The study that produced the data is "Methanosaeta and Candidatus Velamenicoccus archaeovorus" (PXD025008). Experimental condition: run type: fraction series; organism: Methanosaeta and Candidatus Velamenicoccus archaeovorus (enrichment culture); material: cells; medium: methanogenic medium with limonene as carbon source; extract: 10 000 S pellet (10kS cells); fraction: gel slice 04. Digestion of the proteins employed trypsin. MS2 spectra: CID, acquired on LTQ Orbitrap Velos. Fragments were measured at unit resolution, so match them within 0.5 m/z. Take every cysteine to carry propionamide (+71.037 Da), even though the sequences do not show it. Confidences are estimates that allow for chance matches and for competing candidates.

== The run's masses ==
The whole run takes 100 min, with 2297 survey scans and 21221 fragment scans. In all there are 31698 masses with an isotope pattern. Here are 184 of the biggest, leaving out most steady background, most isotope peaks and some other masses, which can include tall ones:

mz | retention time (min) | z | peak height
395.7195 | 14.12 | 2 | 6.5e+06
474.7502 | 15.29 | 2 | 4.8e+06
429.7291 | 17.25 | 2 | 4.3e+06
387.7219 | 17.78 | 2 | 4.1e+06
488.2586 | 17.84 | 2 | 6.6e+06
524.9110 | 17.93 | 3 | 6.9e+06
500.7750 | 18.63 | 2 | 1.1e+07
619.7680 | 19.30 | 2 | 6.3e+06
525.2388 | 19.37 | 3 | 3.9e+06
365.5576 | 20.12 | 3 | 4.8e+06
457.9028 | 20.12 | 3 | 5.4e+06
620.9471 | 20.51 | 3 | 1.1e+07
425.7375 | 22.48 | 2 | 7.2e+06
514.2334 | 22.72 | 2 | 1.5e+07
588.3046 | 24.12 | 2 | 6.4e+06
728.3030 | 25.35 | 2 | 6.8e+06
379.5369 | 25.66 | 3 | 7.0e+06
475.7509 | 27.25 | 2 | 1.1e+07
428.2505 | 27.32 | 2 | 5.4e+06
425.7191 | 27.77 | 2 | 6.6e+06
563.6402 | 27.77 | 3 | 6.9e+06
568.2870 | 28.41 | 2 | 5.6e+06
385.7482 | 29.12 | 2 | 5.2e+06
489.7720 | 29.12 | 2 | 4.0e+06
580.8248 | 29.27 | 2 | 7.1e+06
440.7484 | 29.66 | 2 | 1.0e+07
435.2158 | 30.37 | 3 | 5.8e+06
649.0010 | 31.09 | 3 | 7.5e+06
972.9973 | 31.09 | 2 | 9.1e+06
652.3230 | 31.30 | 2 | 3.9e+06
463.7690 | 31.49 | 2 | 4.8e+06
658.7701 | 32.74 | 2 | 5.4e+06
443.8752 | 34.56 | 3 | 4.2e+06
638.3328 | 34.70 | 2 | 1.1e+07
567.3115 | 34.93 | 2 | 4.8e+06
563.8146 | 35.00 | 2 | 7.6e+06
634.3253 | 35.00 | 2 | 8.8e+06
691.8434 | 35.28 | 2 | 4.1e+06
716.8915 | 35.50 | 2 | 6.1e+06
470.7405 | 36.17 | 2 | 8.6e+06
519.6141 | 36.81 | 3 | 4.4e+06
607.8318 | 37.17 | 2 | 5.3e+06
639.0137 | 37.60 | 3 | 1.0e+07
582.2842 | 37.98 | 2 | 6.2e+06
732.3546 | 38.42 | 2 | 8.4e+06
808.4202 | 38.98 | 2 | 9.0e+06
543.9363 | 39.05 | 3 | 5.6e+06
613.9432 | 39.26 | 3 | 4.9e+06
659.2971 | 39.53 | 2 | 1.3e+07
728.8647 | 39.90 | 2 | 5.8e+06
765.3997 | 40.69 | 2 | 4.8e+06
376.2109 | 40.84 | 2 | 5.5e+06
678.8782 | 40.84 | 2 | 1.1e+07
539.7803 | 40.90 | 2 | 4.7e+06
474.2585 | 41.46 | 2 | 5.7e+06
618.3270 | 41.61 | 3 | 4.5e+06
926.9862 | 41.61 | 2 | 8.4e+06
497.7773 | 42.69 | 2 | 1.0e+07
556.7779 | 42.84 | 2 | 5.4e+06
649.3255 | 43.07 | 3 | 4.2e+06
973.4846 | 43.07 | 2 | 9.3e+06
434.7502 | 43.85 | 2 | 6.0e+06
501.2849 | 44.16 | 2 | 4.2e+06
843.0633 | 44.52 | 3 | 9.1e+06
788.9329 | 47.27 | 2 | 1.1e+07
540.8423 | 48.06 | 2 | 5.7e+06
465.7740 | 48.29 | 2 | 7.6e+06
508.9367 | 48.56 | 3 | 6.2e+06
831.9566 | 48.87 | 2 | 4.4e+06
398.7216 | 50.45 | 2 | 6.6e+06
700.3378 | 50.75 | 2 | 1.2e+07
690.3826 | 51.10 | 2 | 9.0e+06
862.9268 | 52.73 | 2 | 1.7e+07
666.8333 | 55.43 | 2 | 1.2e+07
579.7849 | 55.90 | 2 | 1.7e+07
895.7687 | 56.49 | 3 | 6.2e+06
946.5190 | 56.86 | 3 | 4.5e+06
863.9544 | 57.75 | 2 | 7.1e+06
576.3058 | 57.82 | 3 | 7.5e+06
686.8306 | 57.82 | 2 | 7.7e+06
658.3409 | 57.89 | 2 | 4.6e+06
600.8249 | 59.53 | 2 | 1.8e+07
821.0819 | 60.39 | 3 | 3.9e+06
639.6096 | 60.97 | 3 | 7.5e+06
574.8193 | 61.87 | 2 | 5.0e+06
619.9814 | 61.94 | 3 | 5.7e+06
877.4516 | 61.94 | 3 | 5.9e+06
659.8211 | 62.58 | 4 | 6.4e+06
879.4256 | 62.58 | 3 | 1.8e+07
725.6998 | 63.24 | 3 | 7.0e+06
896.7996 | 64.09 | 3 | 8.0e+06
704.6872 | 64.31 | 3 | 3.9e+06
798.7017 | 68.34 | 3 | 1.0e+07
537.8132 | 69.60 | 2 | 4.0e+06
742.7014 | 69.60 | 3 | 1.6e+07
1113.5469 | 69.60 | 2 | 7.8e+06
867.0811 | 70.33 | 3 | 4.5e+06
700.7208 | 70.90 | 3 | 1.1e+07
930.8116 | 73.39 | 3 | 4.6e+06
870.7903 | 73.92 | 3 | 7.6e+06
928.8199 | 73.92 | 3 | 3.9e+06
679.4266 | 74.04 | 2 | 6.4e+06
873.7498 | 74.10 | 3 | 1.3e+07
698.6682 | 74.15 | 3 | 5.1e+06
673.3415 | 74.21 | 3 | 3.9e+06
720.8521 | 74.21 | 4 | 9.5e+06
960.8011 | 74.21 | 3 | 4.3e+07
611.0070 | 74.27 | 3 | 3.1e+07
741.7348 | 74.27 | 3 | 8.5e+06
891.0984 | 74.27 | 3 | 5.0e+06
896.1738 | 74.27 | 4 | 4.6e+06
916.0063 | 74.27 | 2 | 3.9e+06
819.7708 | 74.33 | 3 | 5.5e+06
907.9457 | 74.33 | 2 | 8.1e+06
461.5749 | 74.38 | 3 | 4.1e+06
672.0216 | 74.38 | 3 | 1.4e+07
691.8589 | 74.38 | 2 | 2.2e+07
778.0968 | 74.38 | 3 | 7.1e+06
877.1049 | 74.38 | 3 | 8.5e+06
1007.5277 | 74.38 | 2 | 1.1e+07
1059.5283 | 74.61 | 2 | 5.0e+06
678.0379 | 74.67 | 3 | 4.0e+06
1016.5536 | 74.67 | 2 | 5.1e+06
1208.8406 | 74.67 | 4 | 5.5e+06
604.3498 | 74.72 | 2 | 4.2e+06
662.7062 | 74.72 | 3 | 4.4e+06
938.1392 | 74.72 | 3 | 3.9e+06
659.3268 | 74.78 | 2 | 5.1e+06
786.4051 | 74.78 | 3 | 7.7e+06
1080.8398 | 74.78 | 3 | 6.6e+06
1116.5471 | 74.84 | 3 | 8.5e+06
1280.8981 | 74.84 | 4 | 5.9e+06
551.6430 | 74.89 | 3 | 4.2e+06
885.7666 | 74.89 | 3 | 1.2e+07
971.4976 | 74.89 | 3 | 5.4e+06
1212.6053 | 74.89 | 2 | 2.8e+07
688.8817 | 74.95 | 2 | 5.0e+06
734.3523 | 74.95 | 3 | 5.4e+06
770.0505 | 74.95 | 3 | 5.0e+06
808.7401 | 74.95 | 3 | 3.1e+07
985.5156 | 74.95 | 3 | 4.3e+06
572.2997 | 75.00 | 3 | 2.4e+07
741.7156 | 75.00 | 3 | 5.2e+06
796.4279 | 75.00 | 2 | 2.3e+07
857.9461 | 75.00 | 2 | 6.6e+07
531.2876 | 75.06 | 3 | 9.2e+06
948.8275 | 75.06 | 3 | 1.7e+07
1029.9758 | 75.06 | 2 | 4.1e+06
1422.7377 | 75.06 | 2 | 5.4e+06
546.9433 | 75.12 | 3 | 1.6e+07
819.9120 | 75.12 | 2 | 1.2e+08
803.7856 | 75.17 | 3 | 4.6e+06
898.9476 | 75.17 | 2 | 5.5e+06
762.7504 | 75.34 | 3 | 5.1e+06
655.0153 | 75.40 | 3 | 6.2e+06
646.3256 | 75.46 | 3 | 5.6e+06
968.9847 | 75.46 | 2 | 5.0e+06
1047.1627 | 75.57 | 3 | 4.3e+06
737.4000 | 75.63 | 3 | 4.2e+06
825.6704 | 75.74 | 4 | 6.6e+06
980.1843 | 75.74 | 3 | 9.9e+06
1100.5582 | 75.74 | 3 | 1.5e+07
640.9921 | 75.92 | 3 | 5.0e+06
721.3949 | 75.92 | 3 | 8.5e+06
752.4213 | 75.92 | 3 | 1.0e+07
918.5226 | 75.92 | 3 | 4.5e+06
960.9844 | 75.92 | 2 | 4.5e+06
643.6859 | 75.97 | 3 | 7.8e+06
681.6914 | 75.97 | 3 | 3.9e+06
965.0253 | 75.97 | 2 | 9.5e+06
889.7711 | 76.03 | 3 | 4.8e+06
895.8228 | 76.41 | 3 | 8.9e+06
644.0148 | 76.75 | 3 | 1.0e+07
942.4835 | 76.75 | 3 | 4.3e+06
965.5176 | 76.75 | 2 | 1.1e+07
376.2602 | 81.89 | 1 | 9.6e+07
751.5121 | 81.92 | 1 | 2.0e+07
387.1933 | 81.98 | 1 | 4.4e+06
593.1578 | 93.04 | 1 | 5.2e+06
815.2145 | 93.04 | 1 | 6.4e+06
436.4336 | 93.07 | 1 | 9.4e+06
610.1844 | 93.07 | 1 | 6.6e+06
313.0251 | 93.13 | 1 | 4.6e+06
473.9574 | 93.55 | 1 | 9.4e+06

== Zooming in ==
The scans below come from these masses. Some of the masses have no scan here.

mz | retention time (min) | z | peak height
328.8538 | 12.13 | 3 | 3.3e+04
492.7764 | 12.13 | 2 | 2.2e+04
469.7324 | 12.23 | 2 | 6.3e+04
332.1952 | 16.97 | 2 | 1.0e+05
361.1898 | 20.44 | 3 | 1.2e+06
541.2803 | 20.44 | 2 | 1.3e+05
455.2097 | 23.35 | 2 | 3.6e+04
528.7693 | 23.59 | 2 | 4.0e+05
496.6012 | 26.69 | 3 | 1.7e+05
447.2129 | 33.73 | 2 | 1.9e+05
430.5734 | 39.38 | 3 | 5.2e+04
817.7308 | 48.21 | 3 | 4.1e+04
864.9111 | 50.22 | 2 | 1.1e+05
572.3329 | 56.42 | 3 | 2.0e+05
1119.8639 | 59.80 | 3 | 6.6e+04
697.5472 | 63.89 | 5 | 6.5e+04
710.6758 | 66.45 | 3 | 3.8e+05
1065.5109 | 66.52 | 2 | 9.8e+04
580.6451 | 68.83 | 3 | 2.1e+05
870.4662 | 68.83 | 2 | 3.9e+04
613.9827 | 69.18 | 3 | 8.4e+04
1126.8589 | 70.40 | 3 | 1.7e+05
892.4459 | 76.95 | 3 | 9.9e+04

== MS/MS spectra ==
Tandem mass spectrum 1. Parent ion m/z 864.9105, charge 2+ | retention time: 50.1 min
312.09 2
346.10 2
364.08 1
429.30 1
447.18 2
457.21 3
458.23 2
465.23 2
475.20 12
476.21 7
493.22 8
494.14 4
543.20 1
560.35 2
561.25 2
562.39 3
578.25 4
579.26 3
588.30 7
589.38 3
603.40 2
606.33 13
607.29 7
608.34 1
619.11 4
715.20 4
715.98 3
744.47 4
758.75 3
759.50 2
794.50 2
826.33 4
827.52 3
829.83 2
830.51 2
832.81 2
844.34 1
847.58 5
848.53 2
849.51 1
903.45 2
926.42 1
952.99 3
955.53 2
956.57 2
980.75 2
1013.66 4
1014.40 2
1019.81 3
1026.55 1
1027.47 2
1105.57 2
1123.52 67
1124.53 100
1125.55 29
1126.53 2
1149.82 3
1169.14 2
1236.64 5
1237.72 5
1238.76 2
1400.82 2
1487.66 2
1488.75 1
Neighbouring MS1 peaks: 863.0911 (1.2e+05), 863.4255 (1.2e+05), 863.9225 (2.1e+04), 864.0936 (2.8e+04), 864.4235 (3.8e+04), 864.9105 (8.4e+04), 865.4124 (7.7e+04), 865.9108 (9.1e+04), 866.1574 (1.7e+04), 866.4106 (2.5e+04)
Fragment ions: 826.33 [y8]; 1123.52 [y11 +PAE]; 562.39 [y11++]; 1236.64 [y12 +I]; 493.22 [b4]; 903.45 [b8]; 475.20 [b4-H2O]; 578.25 [a5]; 1237.72 [a12]; 606.33 [y6 or b5]; 494.14 [b4 isotope]; 827.52 [y8 isotope]
Peptide candidates: {"EISYIPAEGYAAGEMK": "90%"}

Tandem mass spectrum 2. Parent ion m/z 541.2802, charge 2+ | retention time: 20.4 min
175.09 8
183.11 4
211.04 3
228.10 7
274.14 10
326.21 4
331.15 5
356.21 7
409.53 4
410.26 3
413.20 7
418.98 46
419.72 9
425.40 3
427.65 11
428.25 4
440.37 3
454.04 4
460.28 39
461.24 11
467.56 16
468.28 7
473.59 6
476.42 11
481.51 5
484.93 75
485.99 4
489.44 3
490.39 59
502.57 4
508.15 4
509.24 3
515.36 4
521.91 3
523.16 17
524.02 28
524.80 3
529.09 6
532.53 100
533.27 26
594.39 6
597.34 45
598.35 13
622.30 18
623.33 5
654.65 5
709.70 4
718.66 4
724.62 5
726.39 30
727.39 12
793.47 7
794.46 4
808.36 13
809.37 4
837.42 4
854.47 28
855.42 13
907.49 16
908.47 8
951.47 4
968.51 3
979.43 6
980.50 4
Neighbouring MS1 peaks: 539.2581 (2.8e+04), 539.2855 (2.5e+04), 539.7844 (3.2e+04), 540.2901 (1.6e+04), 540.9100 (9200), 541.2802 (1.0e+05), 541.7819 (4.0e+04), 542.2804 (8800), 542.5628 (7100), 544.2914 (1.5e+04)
Fragment ions: 175.09 [y1 +R]; 274.14 [y2 +V]; 460.28 [y3 +W]; 597.34 [y4 +H]; 726.39 [y5 +E]; 854.47 [y6 +Q]; 427.65 [y6++]; 968.51 [y7 +N]; 484.93 [y7++]; 228.10 [b2 +LN]; 356.21 [b3 +Q]; 622.30 [b5 +EH]; 808.36 [b6 +W]; 907.49 [b7 +V]; 837.42 [y6-NH3]; 951.47 [y7-NH3]; 211.04 [b2-NH3]; 468.28 [b4-NH3]; 532.53 [p-H2O++]; 533.27 [p-NH3++]; 461.24 [y3 isotope]; 598.35 [y4 isotope]; 623.33 [b5 isotope]; 727.39 [y5 isotope]; 809.37 [b6 isotope]; 855.42 [y6 isotope]; 908.47 [b7 isotope]
Peptide candidates: {"LNQEHWVR": "99%"}

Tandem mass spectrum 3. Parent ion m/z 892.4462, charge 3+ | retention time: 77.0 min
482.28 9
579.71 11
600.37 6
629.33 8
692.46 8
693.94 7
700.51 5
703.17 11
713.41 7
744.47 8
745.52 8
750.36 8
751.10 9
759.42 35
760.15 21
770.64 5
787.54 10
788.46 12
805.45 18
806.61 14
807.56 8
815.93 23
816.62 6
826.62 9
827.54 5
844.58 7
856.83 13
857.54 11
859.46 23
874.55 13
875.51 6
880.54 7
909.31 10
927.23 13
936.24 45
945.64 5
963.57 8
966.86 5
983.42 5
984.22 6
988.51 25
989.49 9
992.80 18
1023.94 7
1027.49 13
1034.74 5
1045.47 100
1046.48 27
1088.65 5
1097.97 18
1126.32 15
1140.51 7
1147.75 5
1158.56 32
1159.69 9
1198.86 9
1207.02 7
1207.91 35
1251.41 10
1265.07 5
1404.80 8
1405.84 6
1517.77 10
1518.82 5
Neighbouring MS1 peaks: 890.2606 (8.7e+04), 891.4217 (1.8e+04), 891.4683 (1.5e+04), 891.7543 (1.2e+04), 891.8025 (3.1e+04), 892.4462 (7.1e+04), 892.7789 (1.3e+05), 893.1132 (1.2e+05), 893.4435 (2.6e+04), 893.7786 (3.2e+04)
Fragment ions: 482.28 [y4]; 629.33 [y5 +F]; 744.47 [y6 +D]; 859.46 [y7 +D]; 988.51 [y8 +E]; 1045.47 [y9 +G]; 1158.56 [y10 +I]; 700.51 [y12++ +QI]; 856.83 [y15++ +ALE]; 936.24 [y17++ +GT]; 992.80 [y18++ +I]; 692.46 [b6]; 805.45 [b7 +I]; 963.57 [b9 +GT]; 1034.74 [b10 +A]; 1147.75 [b11 +L]; 1404.80 [b13 +EQ]; 703.17 [b13++]; 1517.77 [b14 +I]; 759.42 [b14++]; 815.93 [b15++ +I]; 909.31 [b17++ +GE]; 966.86 [b18++ +D]; 1126.32 [b21++ +DFG]; 1207.91 [b22++ +Y]; 1251.41 [b23++ +S]; 1027.49 [y9-H2O]; 927.23 [y17-H2O++]; 787.54 [b7-H2O]; 788.46 [b7-NH3]; 945.64 [b9-H2O]; 693.94 [b13-H2O++]; 750.36 [b14-H2O++]; 1088.65 [b20-H2O++]; 1198.86 [b22-H2O++]; 989.49 [y8 isotope]; 1046.48 [y9 isotope]; 1159.69 [y10 isotope]; 1405.84 [b13 isotope]; 1518.82 [b14 isotope]
Peptide candidates: {"YTLSNLIGTALEQIIGEDDFGYSR": "99%"}

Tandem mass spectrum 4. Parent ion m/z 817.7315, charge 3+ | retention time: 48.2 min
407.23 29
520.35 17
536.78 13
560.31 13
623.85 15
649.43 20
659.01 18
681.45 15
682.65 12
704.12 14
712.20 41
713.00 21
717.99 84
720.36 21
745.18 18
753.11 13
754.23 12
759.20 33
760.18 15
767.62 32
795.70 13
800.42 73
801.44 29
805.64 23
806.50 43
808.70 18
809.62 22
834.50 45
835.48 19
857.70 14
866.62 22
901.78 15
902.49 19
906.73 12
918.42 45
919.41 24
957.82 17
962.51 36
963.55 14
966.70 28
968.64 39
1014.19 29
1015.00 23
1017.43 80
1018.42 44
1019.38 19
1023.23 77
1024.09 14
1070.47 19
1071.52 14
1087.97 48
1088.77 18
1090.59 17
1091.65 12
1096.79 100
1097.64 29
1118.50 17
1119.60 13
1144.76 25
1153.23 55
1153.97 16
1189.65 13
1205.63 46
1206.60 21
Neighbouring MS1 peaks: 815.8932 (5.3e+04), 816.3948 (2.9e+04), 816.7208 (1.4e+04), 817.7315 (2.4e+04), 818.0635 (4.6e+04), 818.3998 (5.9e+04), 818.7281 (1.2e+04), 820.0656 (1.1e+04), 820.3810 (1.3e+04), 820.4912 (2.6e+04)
Fragment ions: 407.23 [y3 +FLK]; 520.35 [y4 +L]; 649.43 [y5 +E]; 720.36 [y6 +A]; 834.50 [y7 +N]; 962.51 [y8 +Q]; 1090.59 [y9 +Q]; 1205.63 [y10 +D]; 717.99 [y12++ +TQ]; 767.62 [y13++ +V]; 918.42 [b9]; 1017.43 [b10 +V]; 1118.50 [b11 +T]; 623.85 [b12++ +Q]; 681.45 [b13++ +D]; 809.62 [b15++ +QQ]; 866.62 [b16++ +N]; 966.70 [b18++ +AE]; 1023.23 [b19++ +L]; 1096.79 [b20++ +F]; 1153.23 [b21++ +L]; 800.42 [b15-H2O++]; 835.48 [y7 isotope]; 919.41 [b9 isotope]; 963.55 [y8 isotope]; 1018.42 [b10 isotope]; 1091.65 [y9 isotope]; 1119.60 [b11 isotope]; 1206.60 [y10 isotope]
Peptide candidates: {"YGSSHSDAIVTQDQQNAELFLK": "99%"}

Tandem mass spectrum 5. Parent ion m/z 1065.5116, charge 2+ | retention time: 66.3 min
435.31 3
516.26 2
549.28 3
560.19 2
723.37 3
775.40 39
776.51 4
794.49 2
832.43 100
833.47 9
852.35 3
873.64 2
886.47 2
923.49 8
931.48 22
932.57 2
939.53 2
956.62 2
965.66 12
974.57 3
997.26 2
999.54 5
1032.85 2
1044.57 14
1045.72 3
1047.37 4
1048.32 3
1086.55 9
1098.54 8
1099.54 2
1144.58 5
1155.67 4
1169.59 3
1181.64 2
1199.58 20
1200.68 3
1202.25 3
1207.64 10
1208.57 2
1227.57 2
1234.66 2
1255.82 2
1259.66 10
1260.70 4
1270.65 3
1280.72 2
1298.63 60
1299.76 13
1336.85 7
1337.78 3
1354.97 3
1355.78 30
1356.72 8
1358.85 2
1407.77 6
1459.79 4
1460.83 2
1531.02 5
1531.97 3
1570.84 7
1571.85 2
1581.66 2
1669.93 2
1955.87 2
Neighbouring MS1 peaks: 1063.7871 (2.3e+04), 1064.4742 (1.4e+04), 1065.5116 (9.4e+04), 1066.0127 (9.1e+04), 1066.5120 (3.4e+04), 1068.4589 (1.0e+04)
Fragment ions: 435.31 [y3 +PYR]; 549.28 [y4 +N]; 775.40 [y6 +PE]; 832.43 [y7 +G]; 931.48 [y8 +V]; 1044.57 [y9 +L]; 1207.64 [y10 +Y]; 1407.77 [y12 +AE]; 1570.84 [y13 +Y]; 1669.93 [y14 +V]; 965.66 [y16++ +PY]; 723.37 [b6]; 794.49 [b7 +A]; 923.49 [b8 +E]; 1086.55 [b9 +Y]; 1199.58 [b10 +L]; 1298.63 [b11 +V]; 1355.78 [b12 +G]; 1581.66 [b14 +PE]; 1955.87 [b17 +NPY]; 1181.64 [b10-H2O]; 1280.72 [b11-H2O]; 1270.65 [a11]; 833.47 [y7 isotope]; 932.57 [y8 isotope]; 1045.72 [y9 isotope]; 1200.68 [b10 isotope]; 1208.57 [y10 isotope]; 1299.76 [b11 isotope]; 1356.72 [b12 isotope]; 1571.85 [y13 isotope]
Peptide candidates: {"AEPYVYAEYLVGPENPYR": "99%"}

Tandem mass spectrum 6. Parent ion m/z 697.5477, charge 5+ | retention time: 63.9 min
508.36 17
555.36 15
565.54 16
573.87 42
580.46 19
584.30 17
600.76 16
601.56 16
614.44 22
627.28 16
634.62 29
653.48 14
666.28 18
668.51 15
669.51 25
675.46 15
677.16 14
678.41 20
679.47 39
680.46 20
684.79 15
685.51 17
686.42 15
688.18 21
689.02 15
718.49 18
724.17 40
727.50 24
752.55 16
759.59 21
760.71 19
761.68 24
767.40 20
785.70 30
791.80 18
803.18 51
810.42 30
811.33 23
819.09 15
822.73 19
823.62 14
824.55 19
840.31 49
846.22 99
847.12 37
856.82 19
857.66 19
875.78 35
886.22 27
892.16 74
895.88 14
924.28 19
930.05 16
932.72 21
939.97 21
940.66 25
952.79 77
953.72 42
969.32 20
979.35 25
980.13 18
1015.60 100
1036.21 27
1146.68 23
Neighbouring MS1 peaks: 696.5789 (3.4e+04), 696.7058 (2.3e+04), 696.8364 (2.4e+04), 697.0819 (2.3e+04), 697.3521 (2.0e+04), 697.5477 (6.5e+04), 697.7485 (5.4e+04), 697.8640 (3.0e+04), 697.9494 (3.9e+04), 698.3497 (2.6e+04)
Fragment ions: 803.18 [y15++]; 892.16 [y25+++]; 810.42 [b8]; 634.62 [b12++]; 840.31 [b16++]; 875.78 [b17++ +A]; 939.97 [b18++ +E]; 679.47 [b7-H2O]; 680.46 [b7-H2O isotope]
Peptide candidates: {"LREAGAVLSDVRPEGQAESEGMAGHIQDFLSGR at M+1": "60%"}

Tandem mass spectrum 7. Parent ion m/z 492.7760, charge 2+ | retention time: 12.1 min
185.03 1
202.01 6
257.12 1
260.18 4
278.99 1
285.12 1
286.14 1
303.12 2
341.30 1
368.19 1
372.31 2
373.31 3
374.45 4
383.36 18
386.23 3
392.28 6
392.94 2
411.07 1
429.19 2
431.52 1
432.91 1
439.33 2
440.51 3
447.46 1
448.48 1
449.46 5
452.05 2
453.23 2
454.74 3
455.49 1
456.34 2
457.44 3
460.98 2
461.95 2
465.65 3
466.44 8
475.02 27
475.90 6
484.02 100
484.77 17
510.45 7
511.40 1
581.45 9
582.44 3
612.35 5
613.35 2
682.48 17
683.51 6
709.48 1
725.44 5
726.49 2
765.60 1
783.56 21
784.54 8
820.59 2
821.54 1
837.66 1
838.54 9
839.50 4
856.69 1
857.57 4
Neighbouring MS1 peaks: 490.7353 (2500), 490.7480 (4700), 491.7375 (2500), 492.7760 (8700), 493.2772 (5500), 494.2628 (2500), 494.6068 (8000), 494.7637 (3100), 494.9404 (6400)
Fragment ions: 260.18 [y2 +LK]; 373.31 [y3 +I]; 510.45 [y4 +H]; 581.45 [y5 +A]; 682.48 [y6 +T]; 783.56 [y7 +T]; 392.28 [y7++]; 449.46 [y8++ +N]; 202.01 [b2 +SN]; 303.12 [b3 +T]; 612.35 [b6 +TAH]; 725.44 [b7 +I]; 838.54 [b8 +L]; 383.36 [y7-H2O++]; 386.23 [b4-H2O]; 820.59 [b8-H2O]; 484.02 [p-H2O++]; 511.40 [y4 isotope]; 582.44 [y5 isotope]; 613.35 [b6 isotope]; 683.51 [y6 isotope]; 726.49 [b7 isotope]; 784.54 [y7 isotope]; 839.50 [b8 isotope]
Peptide candidates: {"SNTTAHILK": "99%"}

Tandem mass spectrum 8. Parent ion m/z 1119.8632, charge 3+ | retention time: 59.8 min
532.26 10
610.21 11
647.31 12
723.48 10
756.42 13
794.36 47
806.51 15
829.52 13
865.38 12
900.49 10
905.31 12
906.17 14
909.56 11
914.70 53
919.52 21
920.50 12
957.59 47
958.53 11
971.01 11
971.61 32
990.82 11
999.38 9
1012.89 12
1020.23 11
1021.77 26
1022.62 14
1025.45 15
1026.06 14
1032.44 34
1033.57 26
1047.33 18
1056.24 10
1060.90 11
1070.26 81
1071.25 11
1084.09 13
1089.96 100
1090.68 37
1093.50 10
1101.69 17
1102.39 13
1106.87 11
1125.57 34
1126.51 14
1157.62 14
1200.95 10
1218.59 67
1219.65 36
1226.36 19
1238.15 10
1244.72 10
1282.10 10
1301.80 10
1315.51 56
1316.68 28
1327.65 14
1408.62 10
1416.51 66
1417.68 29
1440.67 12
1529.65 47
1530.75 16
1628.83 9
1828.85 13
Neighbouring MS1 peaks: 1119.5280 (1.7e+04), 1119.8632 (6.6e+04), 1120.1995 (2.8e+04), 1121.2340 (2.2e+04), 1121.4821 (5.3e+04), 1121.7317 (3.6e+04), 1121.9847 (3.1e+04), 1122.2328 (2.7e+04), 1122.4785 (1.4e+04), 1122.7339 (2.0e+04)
Fragment ions: none
Peptide candidates: none found

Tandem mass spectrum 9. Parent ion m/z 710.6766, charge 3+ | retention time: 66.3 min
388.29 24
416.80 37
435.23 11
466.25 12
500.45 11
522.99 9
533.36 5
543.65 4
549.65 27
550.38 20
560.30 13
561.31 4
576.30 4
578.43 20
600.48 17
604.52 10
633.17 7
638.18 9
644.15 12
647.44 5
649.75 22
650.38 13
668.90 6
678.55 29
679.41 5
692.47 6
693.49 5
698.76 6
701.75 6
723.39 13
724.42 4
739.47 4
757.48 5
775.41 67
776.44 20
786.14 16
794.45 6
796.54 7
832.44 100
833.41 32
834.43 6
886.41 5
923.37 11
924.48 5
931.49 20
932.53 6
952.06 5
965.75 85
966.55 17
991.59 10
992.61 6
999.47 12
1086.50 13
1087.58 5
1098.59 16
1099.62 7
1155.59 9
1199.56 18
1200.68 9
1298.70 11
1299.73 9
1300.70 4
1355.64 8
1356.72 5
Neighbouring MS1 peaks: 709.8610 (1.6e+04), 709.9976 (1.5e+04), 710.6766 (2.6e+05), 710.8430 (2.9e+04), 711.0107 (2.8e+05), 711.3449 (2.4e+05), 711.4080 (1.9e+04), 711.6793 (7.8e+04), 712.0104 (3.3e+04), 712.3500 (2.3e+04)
Same neutral mass as scan 5, at another charge and at about the same time. The peaks in common include that scan's b10, b11, b12, y3, y6, y7, y8 and y16++.
Fragment ions: 435.23 [y3 +PYR]; 775.41 [y6 +PEN]; 388.29 [y6++]; 832.44 [y7 +G]; 416.80 [y7++]; 931.49 [y8 +V]; 466.25 [y8++]; 522.99 [y9++ +L]; 604.52 [y10++ +Y]; 668.90 [y11++ +E]; 786.14 [y13++ +YA]; 965.75 [y16++ +PYV]; 560.30 [b5]; 723.39 [b6 +Y]; 794.45 [b7 +A]; 923.37 [b8 +E]; 1086.50 [b9 +Y]; 1199.56 [b10 +L]; 600.48 [b10++]; 1298.70 [b11 +V]; 649.75 [b11++]; 1355.64 [b12 +G]; 678.55 [b12++]; 757.48 [y6-H2O]; 561.31 [b5 isotope]; 724.42 [b6 isotope]; 833.41 [y7 isotope]; 924.48 [b8 isotope]; 932.53 [y8 isotope]; 1087.58 [b9 isotope]; 1200.68 [b10 isotope]; 1299.73 [b11 isotope]; 1356.72 [b12 isotope]
Peptide candidates: {"AEPYVYAEYLVGPENPYR": "99%"}

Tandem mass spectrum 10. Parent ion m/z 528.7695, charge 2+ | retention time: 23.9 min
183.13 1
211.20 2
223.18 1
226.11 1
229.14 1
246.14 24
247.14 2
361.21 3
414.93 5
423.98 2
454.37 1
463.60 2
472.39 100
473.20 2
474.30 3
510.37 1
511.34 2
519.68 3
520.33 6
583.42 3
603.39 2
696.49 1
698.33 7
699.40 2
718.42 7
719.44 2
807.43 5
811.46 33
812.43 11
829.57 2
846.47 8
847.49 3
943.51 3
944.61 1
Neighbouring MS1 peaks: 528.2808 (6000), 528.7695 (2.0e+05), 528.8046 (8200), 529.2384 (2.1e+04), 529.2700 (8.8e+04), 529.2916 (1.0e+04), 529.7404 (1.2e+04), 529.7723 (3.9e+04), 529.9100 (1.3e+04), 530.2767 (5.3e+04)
Fragment ions: 246.14 [y2 +AR]; 361.21 [y3 +D]; 474.30 [y4 +I]; 603.39 [y5 +E]; 718.42 [y6 +D]; 846.47 [y7 +Q]; 423.98 [y7++]; 943.51 [y8 +P]; 472.39 [y8++]; 211.20 [b2 +IP]; 583.42 [b5 +QDE]; 811.46 [b7 +ID]; 414.93 [y7-H2O++]; 719.44 [y6 isotope]; 812.43 [b7 isotope]; 847.49 [y7 isotope]; 944.61 [y8 isotope]
Peptide candidates: {"IPQDEIDAR": "99%"}

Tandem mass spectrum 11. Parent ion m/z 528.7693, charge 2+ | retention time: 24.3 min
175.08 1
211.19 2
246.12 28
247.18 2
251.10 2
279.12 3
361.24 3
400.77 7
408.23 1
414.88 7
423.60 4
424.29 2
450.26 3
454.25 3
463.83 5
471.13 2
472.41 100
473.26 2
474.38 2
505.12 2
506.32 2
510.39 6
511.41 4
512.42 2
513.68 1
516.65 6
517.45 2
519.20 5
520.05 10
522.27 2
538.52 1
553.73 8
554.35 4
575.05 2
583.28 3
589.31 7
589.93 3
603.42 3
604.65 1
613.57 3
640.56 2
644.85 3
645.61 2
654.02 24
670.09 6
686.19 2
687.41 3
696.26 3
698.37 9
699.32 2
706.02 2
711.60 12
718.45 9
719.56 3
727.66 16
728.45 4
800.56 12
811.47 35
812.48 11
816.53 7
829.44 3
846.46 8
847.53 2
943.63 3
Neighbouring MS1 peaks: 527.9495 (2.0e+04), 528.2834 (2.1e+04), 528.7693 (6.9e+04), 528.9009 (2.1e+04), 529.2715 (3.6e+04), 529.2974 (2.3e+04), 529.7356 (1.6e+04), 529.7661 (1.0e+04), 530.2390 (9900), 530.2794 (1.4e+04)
Same precursor as scan 10 and at about the same time. Shared peaks include that scan's y2, y3, y4, y5, y6, y7, y8 and y8++.
Fragment ions: 246.12 [y2 +AR]; 361.24 [y3 +D]; 474.38 [y4 +I]; 603.42 [y5 +E]; 718.45 [y6 +D]; 846.46 [y7 +Q]; 943.63 [y8 +P]; 472.41 [y8++]; 454.25 [b4]; 583.28 [b5 +E]; 811.47 [b7 +ID]; 829.44 [y7-NH3]; 520.05 [p-H2O++]; 719.56 [y6 isotope]; 812.48 [b7 isotope]; 847.53 [y7 isotope]
Peptide candidates: {"IPQDEIDAR": "99%"}

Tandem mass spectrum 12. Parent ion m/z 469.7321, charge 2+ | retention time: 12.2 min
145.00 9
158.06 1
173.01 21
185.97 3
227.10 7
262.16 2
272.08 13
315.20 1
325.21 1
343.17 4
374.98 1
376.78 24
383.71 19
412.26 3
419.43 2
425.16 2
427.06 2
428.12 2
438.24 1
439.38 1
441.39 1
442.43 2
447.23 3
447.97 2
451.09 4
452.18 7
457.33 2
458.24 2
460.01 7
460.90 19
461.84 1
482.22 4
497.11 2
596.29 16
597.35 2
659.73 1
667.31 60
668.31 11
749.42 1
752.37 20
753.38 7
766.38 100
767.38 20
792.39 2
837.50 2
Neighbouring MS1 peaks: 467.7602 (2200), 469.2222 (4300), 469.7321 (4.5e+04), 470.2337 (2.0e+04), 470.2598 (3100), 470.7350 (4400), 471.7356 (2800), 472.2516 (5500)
Fragment ions: 262.16 [y2 +DK]; 482.22 [y4 +GY]; 596.29 [y5 +N]; 667.31 [y6 +A]; 766.38 [y7 +V]; 383.71 [y7++]; 173.01 [b2 +TA]; 272.08 [b3 +V]; 343.17 [b4 +A]; 145.00 [a2]; 460.90 [p-H2O++]; 597.35 [y5 isotope]; 668.31 [y6 isotope]; 767.38 [y7 isotope]
Peptide candidates: {"TAVANGYDK": "99%"}

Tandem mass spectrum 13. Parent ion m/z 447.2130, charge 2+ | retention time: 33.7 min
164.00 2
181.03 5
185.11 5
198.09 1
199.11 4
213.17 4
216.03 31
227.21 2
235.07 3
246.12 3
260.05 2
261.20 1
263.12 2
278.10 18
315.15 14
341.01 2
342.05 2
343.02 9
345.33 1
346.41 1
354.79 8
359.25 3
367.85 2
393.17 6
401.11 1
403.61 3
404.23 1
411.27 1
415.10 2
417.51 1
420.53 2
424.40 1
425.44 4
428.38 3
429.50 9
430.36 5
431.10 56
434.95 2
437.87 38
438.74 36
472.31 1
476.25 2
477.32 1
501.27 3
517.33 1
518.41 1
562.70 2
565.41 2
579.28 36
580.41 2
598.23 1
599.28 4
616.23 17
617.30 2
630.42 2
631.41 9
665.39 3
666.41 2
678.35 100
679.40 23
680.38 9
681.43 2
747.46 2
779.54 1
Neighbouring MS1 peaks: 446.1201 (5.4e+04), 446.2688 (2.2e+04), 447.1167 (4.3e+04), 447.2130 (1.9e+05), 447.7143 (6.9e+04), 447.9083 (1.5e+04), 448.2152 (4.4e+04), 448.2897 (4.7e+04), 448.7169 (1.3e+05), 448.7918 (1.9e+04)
Fragment ions: 278.10 [y2 +MK]; 393.17 [y3 +D]; 579.28 [y4 +W]; 678.35 [y5 +V]; 216.03 [b2 +SQ]; 315.15 [b3 +V]; 501.27 [b4 +W]; 616.23 [b5 +D]; 260.05 [y2-H2O]; 199.11 [b2-NH3]; 599.28 [b5-NH3]; 437.87 [p-H2O++]; 580.41 [y4 isotope]; 617.30 [b5 isotope]; 679.40 [y5 isotope]
Peptide candidates: {"SQVWDMK": "99%"}

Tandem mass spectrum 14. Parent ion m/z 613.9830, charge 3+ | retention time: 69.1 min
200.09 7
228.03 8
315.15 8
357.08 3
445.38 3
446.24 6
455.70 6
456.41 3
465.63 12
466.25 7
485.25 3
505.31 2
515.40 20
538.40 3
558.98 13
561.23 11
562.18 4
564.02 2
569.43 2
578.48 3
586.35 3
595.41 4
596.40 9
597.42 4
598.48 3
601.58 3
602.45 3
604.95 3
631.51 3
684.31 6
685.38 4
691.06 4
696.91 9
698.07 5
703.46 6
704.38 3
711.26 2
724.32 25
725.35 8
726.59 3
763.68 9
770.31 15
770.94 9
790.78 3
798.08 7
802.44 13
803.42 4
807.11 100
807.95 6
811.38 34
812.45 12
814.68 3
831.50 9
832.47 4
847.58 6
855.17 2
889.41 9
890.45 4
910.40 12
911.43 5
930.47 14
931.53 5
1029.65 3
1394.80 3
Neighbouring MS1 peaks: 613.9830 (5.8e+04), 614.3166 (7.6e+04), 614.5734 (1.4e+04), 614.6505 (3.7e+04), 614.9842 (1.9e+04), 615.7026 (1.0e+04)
Fragment ions: 315.15 [y3 +PAK]; 446.24 [y4 +M]; 561.23 [y5 +D]; 724.32 [y6 +Y]; 811.38 [y7 +S]; 910.40 [y8 +V]; 455.70 [y8++]; 505.31 [y9++ +V]; 807.11 [y14++]; 228.03 [b2 +NL]; 684.31 [b6]; 831.50 [b7 +F]; 930.47 [b8 +V]; 465.63 [b8++]; 1029.65 [b9 +V]; 515.40 [b9++]; 558.98 [b10++ +S]; 1394.80 [b12 +YD]; 763.68 [b13++ +M]; 847.58 [b15++ +PA]; 562.18 [y5 isotope]; 725.35 [y6 isotope]; 812.45 [y7 isotope]; 832.47 [b7 isotope]; 911.43 [y8 isotope]; 931.53 [b8 isotope]
Peptide candidates: {"NLPPVYFVVSYDMPAK": "99%"}

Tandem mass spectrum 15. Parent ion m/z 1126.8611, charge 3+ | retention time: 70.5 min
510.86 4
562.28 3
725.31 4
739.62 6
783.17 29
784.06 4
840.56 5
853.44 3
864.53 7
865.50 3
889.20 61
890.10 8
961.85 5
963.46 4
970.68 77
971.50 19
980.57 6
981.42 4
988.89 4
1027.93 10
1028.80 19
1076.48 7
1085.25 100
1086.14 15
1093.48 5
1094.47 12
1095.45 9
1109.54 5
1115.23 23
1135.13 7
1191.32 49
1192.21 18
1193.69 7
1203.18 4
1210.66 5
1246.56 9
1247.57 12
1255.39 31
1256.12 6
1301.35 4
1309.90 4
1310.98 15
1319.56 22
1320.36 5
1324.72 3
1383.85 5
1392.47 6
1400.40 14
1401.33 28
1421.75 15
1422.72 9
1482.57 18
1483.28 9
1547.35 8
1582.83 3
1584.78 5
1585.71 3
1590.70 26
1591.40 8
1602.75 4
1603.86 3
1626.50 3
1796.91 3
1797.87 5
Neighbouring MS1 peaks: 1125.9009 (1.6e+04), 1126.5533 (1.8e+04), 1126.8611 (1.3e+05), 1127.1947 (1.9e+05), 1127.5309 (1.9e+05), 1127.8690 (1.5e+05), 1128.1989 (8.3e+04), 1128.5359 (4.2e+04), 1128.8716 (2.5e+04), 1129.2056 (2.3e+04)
Fragment ions: 864.53 [y8]; 510.86 [y9++ +R]; 739.62 [y12++ +FYF]; 783.17 [y13++ +S]; 840.56 [y14++ +D]; 889.20 [y15++ +P]; 970.68 [y16++ +Y]; 1027.93 [y17++ +D]; 1085.25 [y18++ +N]; 1191.32 [y20++ +LV]; 1255.39 [y21++ +Q]; 1319.56 [y22++ +Q]; 1482.57 [y24++ +YY]; 1590.70 [y26++ +SE]; 1210.66 [b10]; 1324.72 [b11 +N]; 562.28 [b5-NH3]; 725.31 [b6-NH3]; 853.44 [b7-NH3]; 1093.48 [b9-H2O]; 1094.47 [b9-NH3]; 1193.69 [b10-NH3]; 1421.75 [b12-H2O]; 1584.78 [b13-H2O]; 1246.56 [y21-NH3++ or y21-H2O++]; 865.50 [y8 isotope]; 1095.45 [b9-NH3 isotope]; 1422.72 [b12-H2O isotope]
Peptide candidates: {"QASEYYQQLVNDYPDSFYFRPAYSSLAR": "99%"}

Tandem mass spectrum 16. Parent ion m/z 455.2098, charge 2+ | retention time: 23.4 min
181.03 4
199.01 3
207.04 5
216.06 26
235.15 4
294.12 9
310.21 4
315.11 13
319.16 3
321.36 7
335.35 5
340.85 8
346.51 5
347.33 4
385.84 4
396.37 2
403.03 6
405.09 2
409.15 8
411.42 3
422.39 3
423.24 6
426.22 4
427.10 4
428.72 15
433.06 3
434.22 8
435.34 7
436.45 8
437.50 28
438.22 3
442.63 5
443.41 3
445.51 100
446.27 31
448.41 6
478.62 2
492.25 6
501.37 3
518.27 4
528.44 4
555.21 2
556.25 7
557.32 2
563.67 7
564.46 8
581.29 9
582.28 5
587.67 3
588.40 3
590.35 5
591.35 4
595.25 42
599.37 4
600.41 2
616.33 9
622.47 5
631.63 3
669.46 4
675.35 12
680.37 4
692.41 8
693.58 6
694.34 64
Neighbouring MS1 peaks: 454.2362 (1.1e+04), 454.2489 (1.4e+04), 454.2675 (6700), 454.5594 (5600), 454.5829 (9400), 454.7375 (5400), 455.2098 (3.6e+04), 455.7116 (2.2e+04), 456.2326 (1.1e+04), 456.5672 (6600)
Compared with scan 13, the neutral mass is about 15.99 Da heavier. The peaks in common include that scan's b2, b3 and b5. Moved by the same mass: scan 13's y2 to 294.12, y3 to 409.15, y4 to 595.25, y5 to 694.34.
Fragment ions: 294.12 [y2 +M[Oxidation]K]; 409.15 [y3 +D]; 595.25 [y4 +W]; 694.34 [y5 +V]; 216.06 [b2 +SQ]; 315.11 [b3 +V]; 616.33 [b5 +WD]; 199.01 [b2-NH3]
Peptide candidates: {"SQVWDM[Oxidation]K": "98%"}

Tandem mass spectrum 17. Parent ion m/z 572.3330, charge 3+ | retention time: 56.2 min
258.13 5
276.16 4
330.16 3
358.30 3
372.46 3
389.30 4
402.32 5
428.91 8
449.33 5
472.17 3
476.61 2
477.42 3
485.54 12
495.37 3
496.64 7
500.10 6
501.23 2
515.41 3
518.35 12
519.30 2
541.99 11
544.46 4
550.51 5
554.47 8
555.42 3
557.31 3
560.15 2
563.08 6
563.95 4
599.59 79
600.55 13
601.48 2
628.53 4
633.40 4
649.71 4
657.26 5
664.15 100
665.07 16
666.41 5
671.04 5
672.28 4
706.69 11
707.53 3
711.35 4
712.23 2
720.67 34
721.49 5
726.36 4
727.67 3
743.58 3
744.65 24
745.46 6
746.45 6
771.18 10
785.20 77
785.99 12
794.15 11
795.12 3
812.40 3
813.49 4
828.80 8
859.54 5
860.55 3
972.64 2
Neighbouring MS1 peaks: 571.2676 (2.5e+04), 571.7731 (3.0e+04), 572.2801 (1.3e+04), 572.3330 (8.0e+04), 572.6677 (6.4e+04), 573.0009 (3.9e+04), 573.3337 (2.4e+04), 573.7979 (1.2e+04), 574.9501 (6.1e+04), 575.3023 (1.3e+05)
Fragment ions: 276.16 [y2 +EK]; 389.30 [y3 +I]; 518.35 [y4 +E]; 633.40 [y5 +D]; 746.45 [y6 +L]; 859.54 [y7 +L]; 972.64 [y8 +I]; 743.58 [b6]; 485.54 [b8++ +IL]; 541.99 [b9++ +L]; 599.59 [b10++ +D]; 664.15 [b11++ +E]; 720.67 [b12++ +I]; 785.20 [b13++ +E]; 258.13 [y2-H2O]; 771.18 [y13-H2O++]; 519.30 [y4 isotope]; 860.55 [y7 isotope]
Peptide candidates: {"RRPYAVILLDEIEK": "99%"}

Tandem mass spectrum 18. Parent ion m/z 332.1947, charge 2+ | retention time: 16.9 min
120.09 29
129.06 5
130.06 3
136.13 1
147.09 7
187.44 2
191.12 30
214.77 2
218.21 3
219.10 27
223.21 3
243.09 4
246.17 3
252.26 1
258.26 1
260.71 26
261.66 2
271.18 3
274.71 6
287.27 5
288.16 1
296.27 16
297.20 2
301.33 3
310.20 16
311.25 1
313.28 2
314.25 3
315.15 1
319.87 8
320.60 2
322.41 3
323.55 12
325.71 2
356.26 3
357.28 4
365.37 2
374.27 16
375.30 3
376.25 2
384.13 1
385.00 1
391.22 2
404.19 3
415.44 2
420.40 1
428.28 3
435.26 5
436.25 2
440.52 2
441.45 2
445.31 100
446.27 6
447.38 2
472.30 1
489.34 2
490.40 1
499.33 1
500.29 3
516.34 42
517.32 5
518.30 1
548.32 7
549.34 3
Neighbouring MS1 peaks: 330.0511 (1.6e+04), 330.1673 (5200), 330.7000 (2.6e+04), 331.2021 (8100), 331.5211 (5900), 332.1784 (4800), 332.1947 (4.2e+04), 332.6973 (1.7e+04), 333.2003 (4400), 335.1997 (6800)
Fragment ions: 147.09 [y1 +K]; 374.27 [y4 +GGL]; 445.31 [y5 +A]; 223.21 [y5++]; 516.34 [y6 +A]; 219.10 [b2 +FA]; 404.19 [b5 +AGG]; 517.32 [b6 +L]; 356.26 [y4-H2O]; 357.28 [y4-NH3]; 428.28 [y5-NH3]; 191.12 [a2]; 489.34 [a6]; 375.30 [y4 isotope]; 446.27 [y5 isotope]; 518.30 [b6 isotope]
Peptide candidates: {"FAAGGLK": "80%"}

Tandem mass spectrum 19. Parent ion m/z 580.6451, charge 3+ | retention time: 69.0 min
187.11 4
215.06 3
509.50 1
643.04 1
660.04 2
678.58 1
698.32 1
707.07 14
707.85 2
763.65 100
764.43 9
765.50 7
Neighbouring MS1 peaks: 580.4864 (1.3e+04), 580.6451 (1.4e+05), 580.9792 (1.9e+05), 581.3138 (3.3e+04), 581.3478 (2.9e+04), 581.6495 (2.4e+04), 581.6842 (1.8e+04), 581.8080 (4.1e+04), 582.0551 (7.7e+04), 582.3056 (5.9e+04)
Fragment ions: 707.07 [y13++]; 763.65 [y14++ +L]; 215.06 [b2 +TI]; 187.11 [a2]
Peptide candidates: {"TILGAFLFSGEDVDKK": "90%"}

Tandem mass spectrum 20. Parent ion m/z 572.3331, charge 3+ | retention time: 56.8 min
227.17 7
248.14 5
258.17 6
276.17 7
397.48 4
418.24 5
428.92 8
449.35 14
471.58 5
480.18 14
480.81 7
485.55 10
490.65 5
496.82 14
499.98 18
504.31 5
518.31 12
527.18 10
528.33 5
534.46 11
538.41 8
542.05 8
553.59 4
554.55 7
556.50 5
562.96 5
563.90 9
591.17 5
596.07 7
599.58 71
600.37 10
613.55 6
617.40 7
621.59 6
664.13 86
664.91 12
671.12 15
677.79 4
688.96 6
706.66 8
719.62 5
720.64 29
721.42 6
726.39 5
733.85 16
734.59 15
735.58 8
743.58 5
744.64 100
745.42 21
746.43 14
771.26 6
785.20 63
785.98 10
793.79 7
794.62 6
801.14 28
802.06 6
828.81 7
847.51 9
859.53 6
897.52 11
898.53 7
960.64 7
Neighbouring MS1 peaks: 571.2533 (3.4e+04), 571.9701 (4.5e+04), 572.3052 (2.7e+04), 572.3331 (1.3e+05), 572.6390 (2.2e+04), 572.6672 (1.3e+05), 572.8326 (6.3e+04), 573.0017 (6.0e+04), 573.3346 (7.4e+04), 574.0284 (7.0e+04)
Same precursor as scan 17. Recurring here: that scan's b9++, b10++, b11++, b12++, b13++, y2, y4 and y7.
Fragment ions: 276.17 [y2 +EK]; 518.31 [y4 +EI]; 859.53 [y7 +LLD]; 743.58 [b6]; 428.92 [b7++ +I]; 485.55 [b8++ +L]; 542.05 [b9++ +L]; 599.58 [b10++ +D]; 664.13 [b11++ +E]; 720.64 [b12++ +I]; 785.20 [b13++ +E]; 258.17 [y2-H2O]; 726.39 [b6-NH3]
Peptide candidates: {"RRPYAVILLDEIEK": "99%"}

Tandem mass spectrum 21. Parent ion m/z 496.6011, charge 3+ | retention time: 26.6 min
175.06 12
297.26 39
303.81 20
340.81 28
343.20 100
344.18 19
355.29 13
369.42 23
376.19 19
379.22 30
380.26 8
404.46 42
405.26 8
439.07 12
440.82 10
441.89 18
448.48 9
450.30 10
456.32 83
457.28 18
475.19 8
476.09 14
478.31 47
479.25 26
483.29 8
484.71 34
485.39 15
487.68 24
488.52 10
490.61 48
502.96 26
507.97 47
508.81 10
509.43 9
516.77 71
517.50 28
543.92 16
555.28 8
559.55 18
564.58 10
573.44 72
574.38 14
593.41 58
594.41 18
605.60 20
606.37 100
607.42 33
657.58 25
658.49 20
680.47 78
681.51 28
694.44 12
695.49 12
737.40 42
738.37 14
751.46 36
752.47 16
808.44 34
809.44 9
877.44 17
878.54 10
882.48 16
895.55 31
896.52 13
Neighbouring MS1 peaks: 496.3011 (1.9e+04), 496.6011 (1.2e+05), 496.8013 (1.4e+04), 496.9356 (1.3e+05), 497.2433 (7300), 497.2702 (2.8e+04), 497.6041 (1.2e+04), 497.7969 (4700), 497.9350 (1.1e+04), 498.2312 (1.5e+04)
Fragment ions: 175.06 [y1 +R]; 343.20 [y3 +PA]; 456.32 [y4 +L]; 593.41 [y5 +H]; 297.26 [y5++]; 680.47 [y6 +S]; 340.81 [y6++]; 751.46 [y7 +A]; 376.19 [y7++]; 882.48 [y8 +M]; 441.89 [y8++]; 478.31 [b5]; 606.37 [b6 +Q]; 303.81 [b6++]; 737.40 [b7 +M]; 369.42 [b7++]; 808.44 [b8 +A]; 895.55 [b9 +S]; 448.48 [b9++]; 516.77 [b10++ +H]; 573.44 [b11++ +L]; 657.58 [b13++ +PA]; 877.44 [b9-H2O]; 507.97 [b10-H2O++]; 450.30 [a5]; 490.61 [p-H2O+++]; 457.28 [y4 isotope]; 594.41 [y5 isotope]; 607.42 [b6 isotope]; 681.51 [y6 isotope]; 738.37 [b7 isotope]; 752.47 [y7 isotope]; 809.44 [b8 isotope]; 878.54 [b9-H2O isotope]; 896.52 [b9 isotope]
Peptide candidates: {"HAGVIQMASHLPAR": "98%"}

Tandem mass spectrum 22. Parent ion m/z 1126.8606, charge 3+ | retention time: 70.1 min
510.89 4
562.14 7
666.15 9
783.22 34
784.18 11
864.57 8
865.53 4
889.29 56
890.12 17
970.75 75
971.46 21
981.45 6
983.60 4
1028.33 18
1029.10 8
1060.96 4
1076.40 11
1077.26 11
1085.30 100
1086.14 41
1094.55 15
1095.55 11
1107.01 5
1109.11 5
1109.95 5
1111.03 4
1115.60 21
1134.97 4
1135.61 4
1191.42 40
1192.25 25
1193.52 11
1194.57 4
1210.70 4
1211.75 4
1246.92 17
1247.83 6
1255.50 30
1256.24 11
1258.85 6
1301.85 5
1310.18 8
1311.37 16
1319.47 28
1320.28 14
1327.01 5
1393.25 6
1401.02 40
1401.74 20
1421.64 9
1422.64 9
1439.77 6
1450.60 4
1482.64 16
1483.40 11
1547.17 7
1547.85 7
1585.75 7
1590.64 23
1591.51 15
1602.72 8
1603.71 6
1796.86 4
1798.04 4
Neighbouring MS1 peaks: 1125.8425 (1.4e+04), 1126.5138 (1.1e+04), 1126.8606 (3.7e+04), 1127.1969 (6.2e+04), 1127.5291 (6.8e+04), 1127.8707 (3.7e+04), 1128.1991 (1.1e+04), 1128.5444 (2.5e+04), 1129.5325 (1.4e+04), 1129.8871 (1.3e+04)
The same precursor as scan 15 and at about the same time. The peaks in common include that scan's y16++, y17++, y18++, y20++, y21++, y22++, y24++ and y26++.
Fragment ions: 864.57 [y8]; 510.89 [y9++ +R]; 666.15 [y11++ +YF]; 783.22 [y13++ +SF]; 889.29 [y15++ +PD]; 970.75 [y16++ +Y]; 1028.33 [y17++ +D]; 1085.30 [y18++ +N]; 1191.42 [y20++ +LV]; 1255.50 [y21++ +Q]; 1319.47 [y22++ +Q]; 1401.02 [y23++ +Y]; 1482.64 [y24++ +Y]; 1590.64 [y26++ +SE]; 1210.70 [b10]; 1439.77 [b12 +ND]; 1547.85 [y13-NH3]; 1310.18 [y22-H2O++]; 562.14 [b5-NH3]; 981.45 [b8-NH3]; 1094.55 [b9-NH3]; 1193.52 [b10-NH3]; 1421.64 [b12-H2O]; 1585.75 [b13-NH3]; 1796.86 [b15-H2O]; 1076.40 [y18-H2O++ or y18-NH3++]; 865.53 [y8 isotope]; 1095.55 [b9-NH3 isotope]; 1194.57 [b10-NH3 isotope]; 1798.04 [b15-H2O isotope]
Peptide candidates: {"QASEYYQQLVNDYPDSFYFRPAYSSLAR": "99%"}

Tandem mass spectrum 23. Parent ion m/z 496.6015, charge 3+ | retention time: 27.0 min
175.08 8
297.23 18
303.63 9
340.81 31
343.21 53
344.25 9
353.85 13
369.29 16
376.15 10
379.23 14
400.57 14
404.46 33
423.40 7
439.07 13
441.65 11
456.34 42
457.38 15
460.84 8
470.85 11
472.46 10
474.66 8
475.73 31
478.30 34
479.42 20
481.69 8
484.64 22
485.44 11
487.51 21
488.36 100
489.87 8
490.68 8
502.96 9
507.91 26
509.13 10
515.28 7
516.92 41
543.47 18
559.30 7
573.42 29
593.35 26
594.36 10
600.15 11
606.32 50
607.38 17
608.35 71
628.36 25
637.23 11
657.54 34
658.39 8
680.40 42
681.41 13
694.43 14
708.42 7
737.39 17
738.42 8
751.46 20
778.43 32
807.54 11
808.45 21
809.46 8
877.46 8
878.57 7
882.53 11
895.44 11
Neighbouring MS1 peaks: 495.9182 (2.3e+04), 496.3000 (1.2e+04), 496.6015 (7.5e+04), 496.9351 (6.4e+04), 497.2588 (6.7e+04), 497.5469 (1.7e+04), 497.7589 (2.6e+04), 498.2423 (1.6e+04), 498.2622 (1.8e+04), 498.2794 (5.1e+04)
The same precursor as scan 21 and at about the same time. Recurring here: that scan's y4, y5, y5++, y6, y6++, y7, y7++ and y8.
Fragment ions: 175.08 [y1 +R]; 343.21 [y3 +PA]; 456.34 [y4 +L]; 593.35 [y5 +H]; 297.23 [y5++]; 680.40 [y6 +S]; 340.81 [y6++]; 751.46 [y7 +A]; 376.15 [y7++]; 882.53 [y8 +M]; 478.30 [b5]; 606.32 [b6 +Q]; 737.39 [b7 +M]; 369.29 [b7++]; 808.45 [b8 +A]; 895.44 [b9 +S]; 516.92 [b10++ +H]; 573.42 [b11++ +L]; 657.54 [b13++ +PA]; 877.46 [b9-H2O]; 507.91 [b10-H2O++]; 490.68 [p-H2O+++]; 457.38 [y4 isotope]; 594.36 [y5 isotope]; 607.38 [b6 isotope]; 681.41 [y6 isotope]; 738.42 [b7 isotope]; 809.46 [b8 isotope]
Peptide candidates: {"HAGVIQMASHLPAR": "99%"}

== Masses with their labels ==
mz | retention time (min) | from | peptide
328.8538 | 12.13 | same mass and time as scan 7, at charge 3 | SNTTAHILK
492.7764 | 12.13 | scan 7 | SNTTAHILK
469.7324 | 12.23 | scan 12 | TAVANGYDK
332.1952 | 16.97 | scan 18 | FAAGGLK (uncertain)
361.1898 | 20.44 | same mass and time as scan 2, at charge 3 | LNQEHWVR
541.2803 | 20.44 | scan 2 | LNQEHWVR
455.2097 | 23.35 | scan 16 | SQVWDM[Oxidation]K
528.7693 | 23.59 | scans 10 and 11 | IPQDEIDAR
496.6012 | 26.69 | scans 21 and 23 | HAGVIQMASHLPAR
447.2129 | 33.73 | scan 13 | SQVWDMK
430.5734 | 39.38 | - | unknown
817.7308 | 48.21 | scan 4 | YGSSHSDAIVTQDQQNAELFLK
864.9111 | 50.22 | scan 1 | EISYIPAEGYAAGEMK
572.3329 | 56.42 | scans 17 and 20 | RRPYAVILLDEIEK
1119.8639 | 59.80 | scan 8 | unknown
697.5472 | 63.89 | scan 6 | LREAGAVLSDVRPEGQAESEGMAGHIQDFLSGR at M+1 (uncertain)
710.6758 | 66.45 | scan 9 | AEPYVYAEYLVGPENPYR
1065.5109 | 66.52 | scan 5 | AEPYVYAEYLVGPENPYR
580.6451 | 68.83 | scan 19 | TILGAFLFSGEDVDKK
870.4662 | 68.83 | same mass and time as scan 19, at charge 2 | TILGAFLFSGEDVDKK
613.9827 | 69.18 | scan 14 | NLPPVYFVVSYDMPAK
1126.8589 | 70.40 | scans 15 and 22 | QASEYYQQLVNDYPDSFYFRPAYSSLAR
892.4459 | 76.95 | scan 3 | YTLSNLIGTALEQIIGEDDFGYSR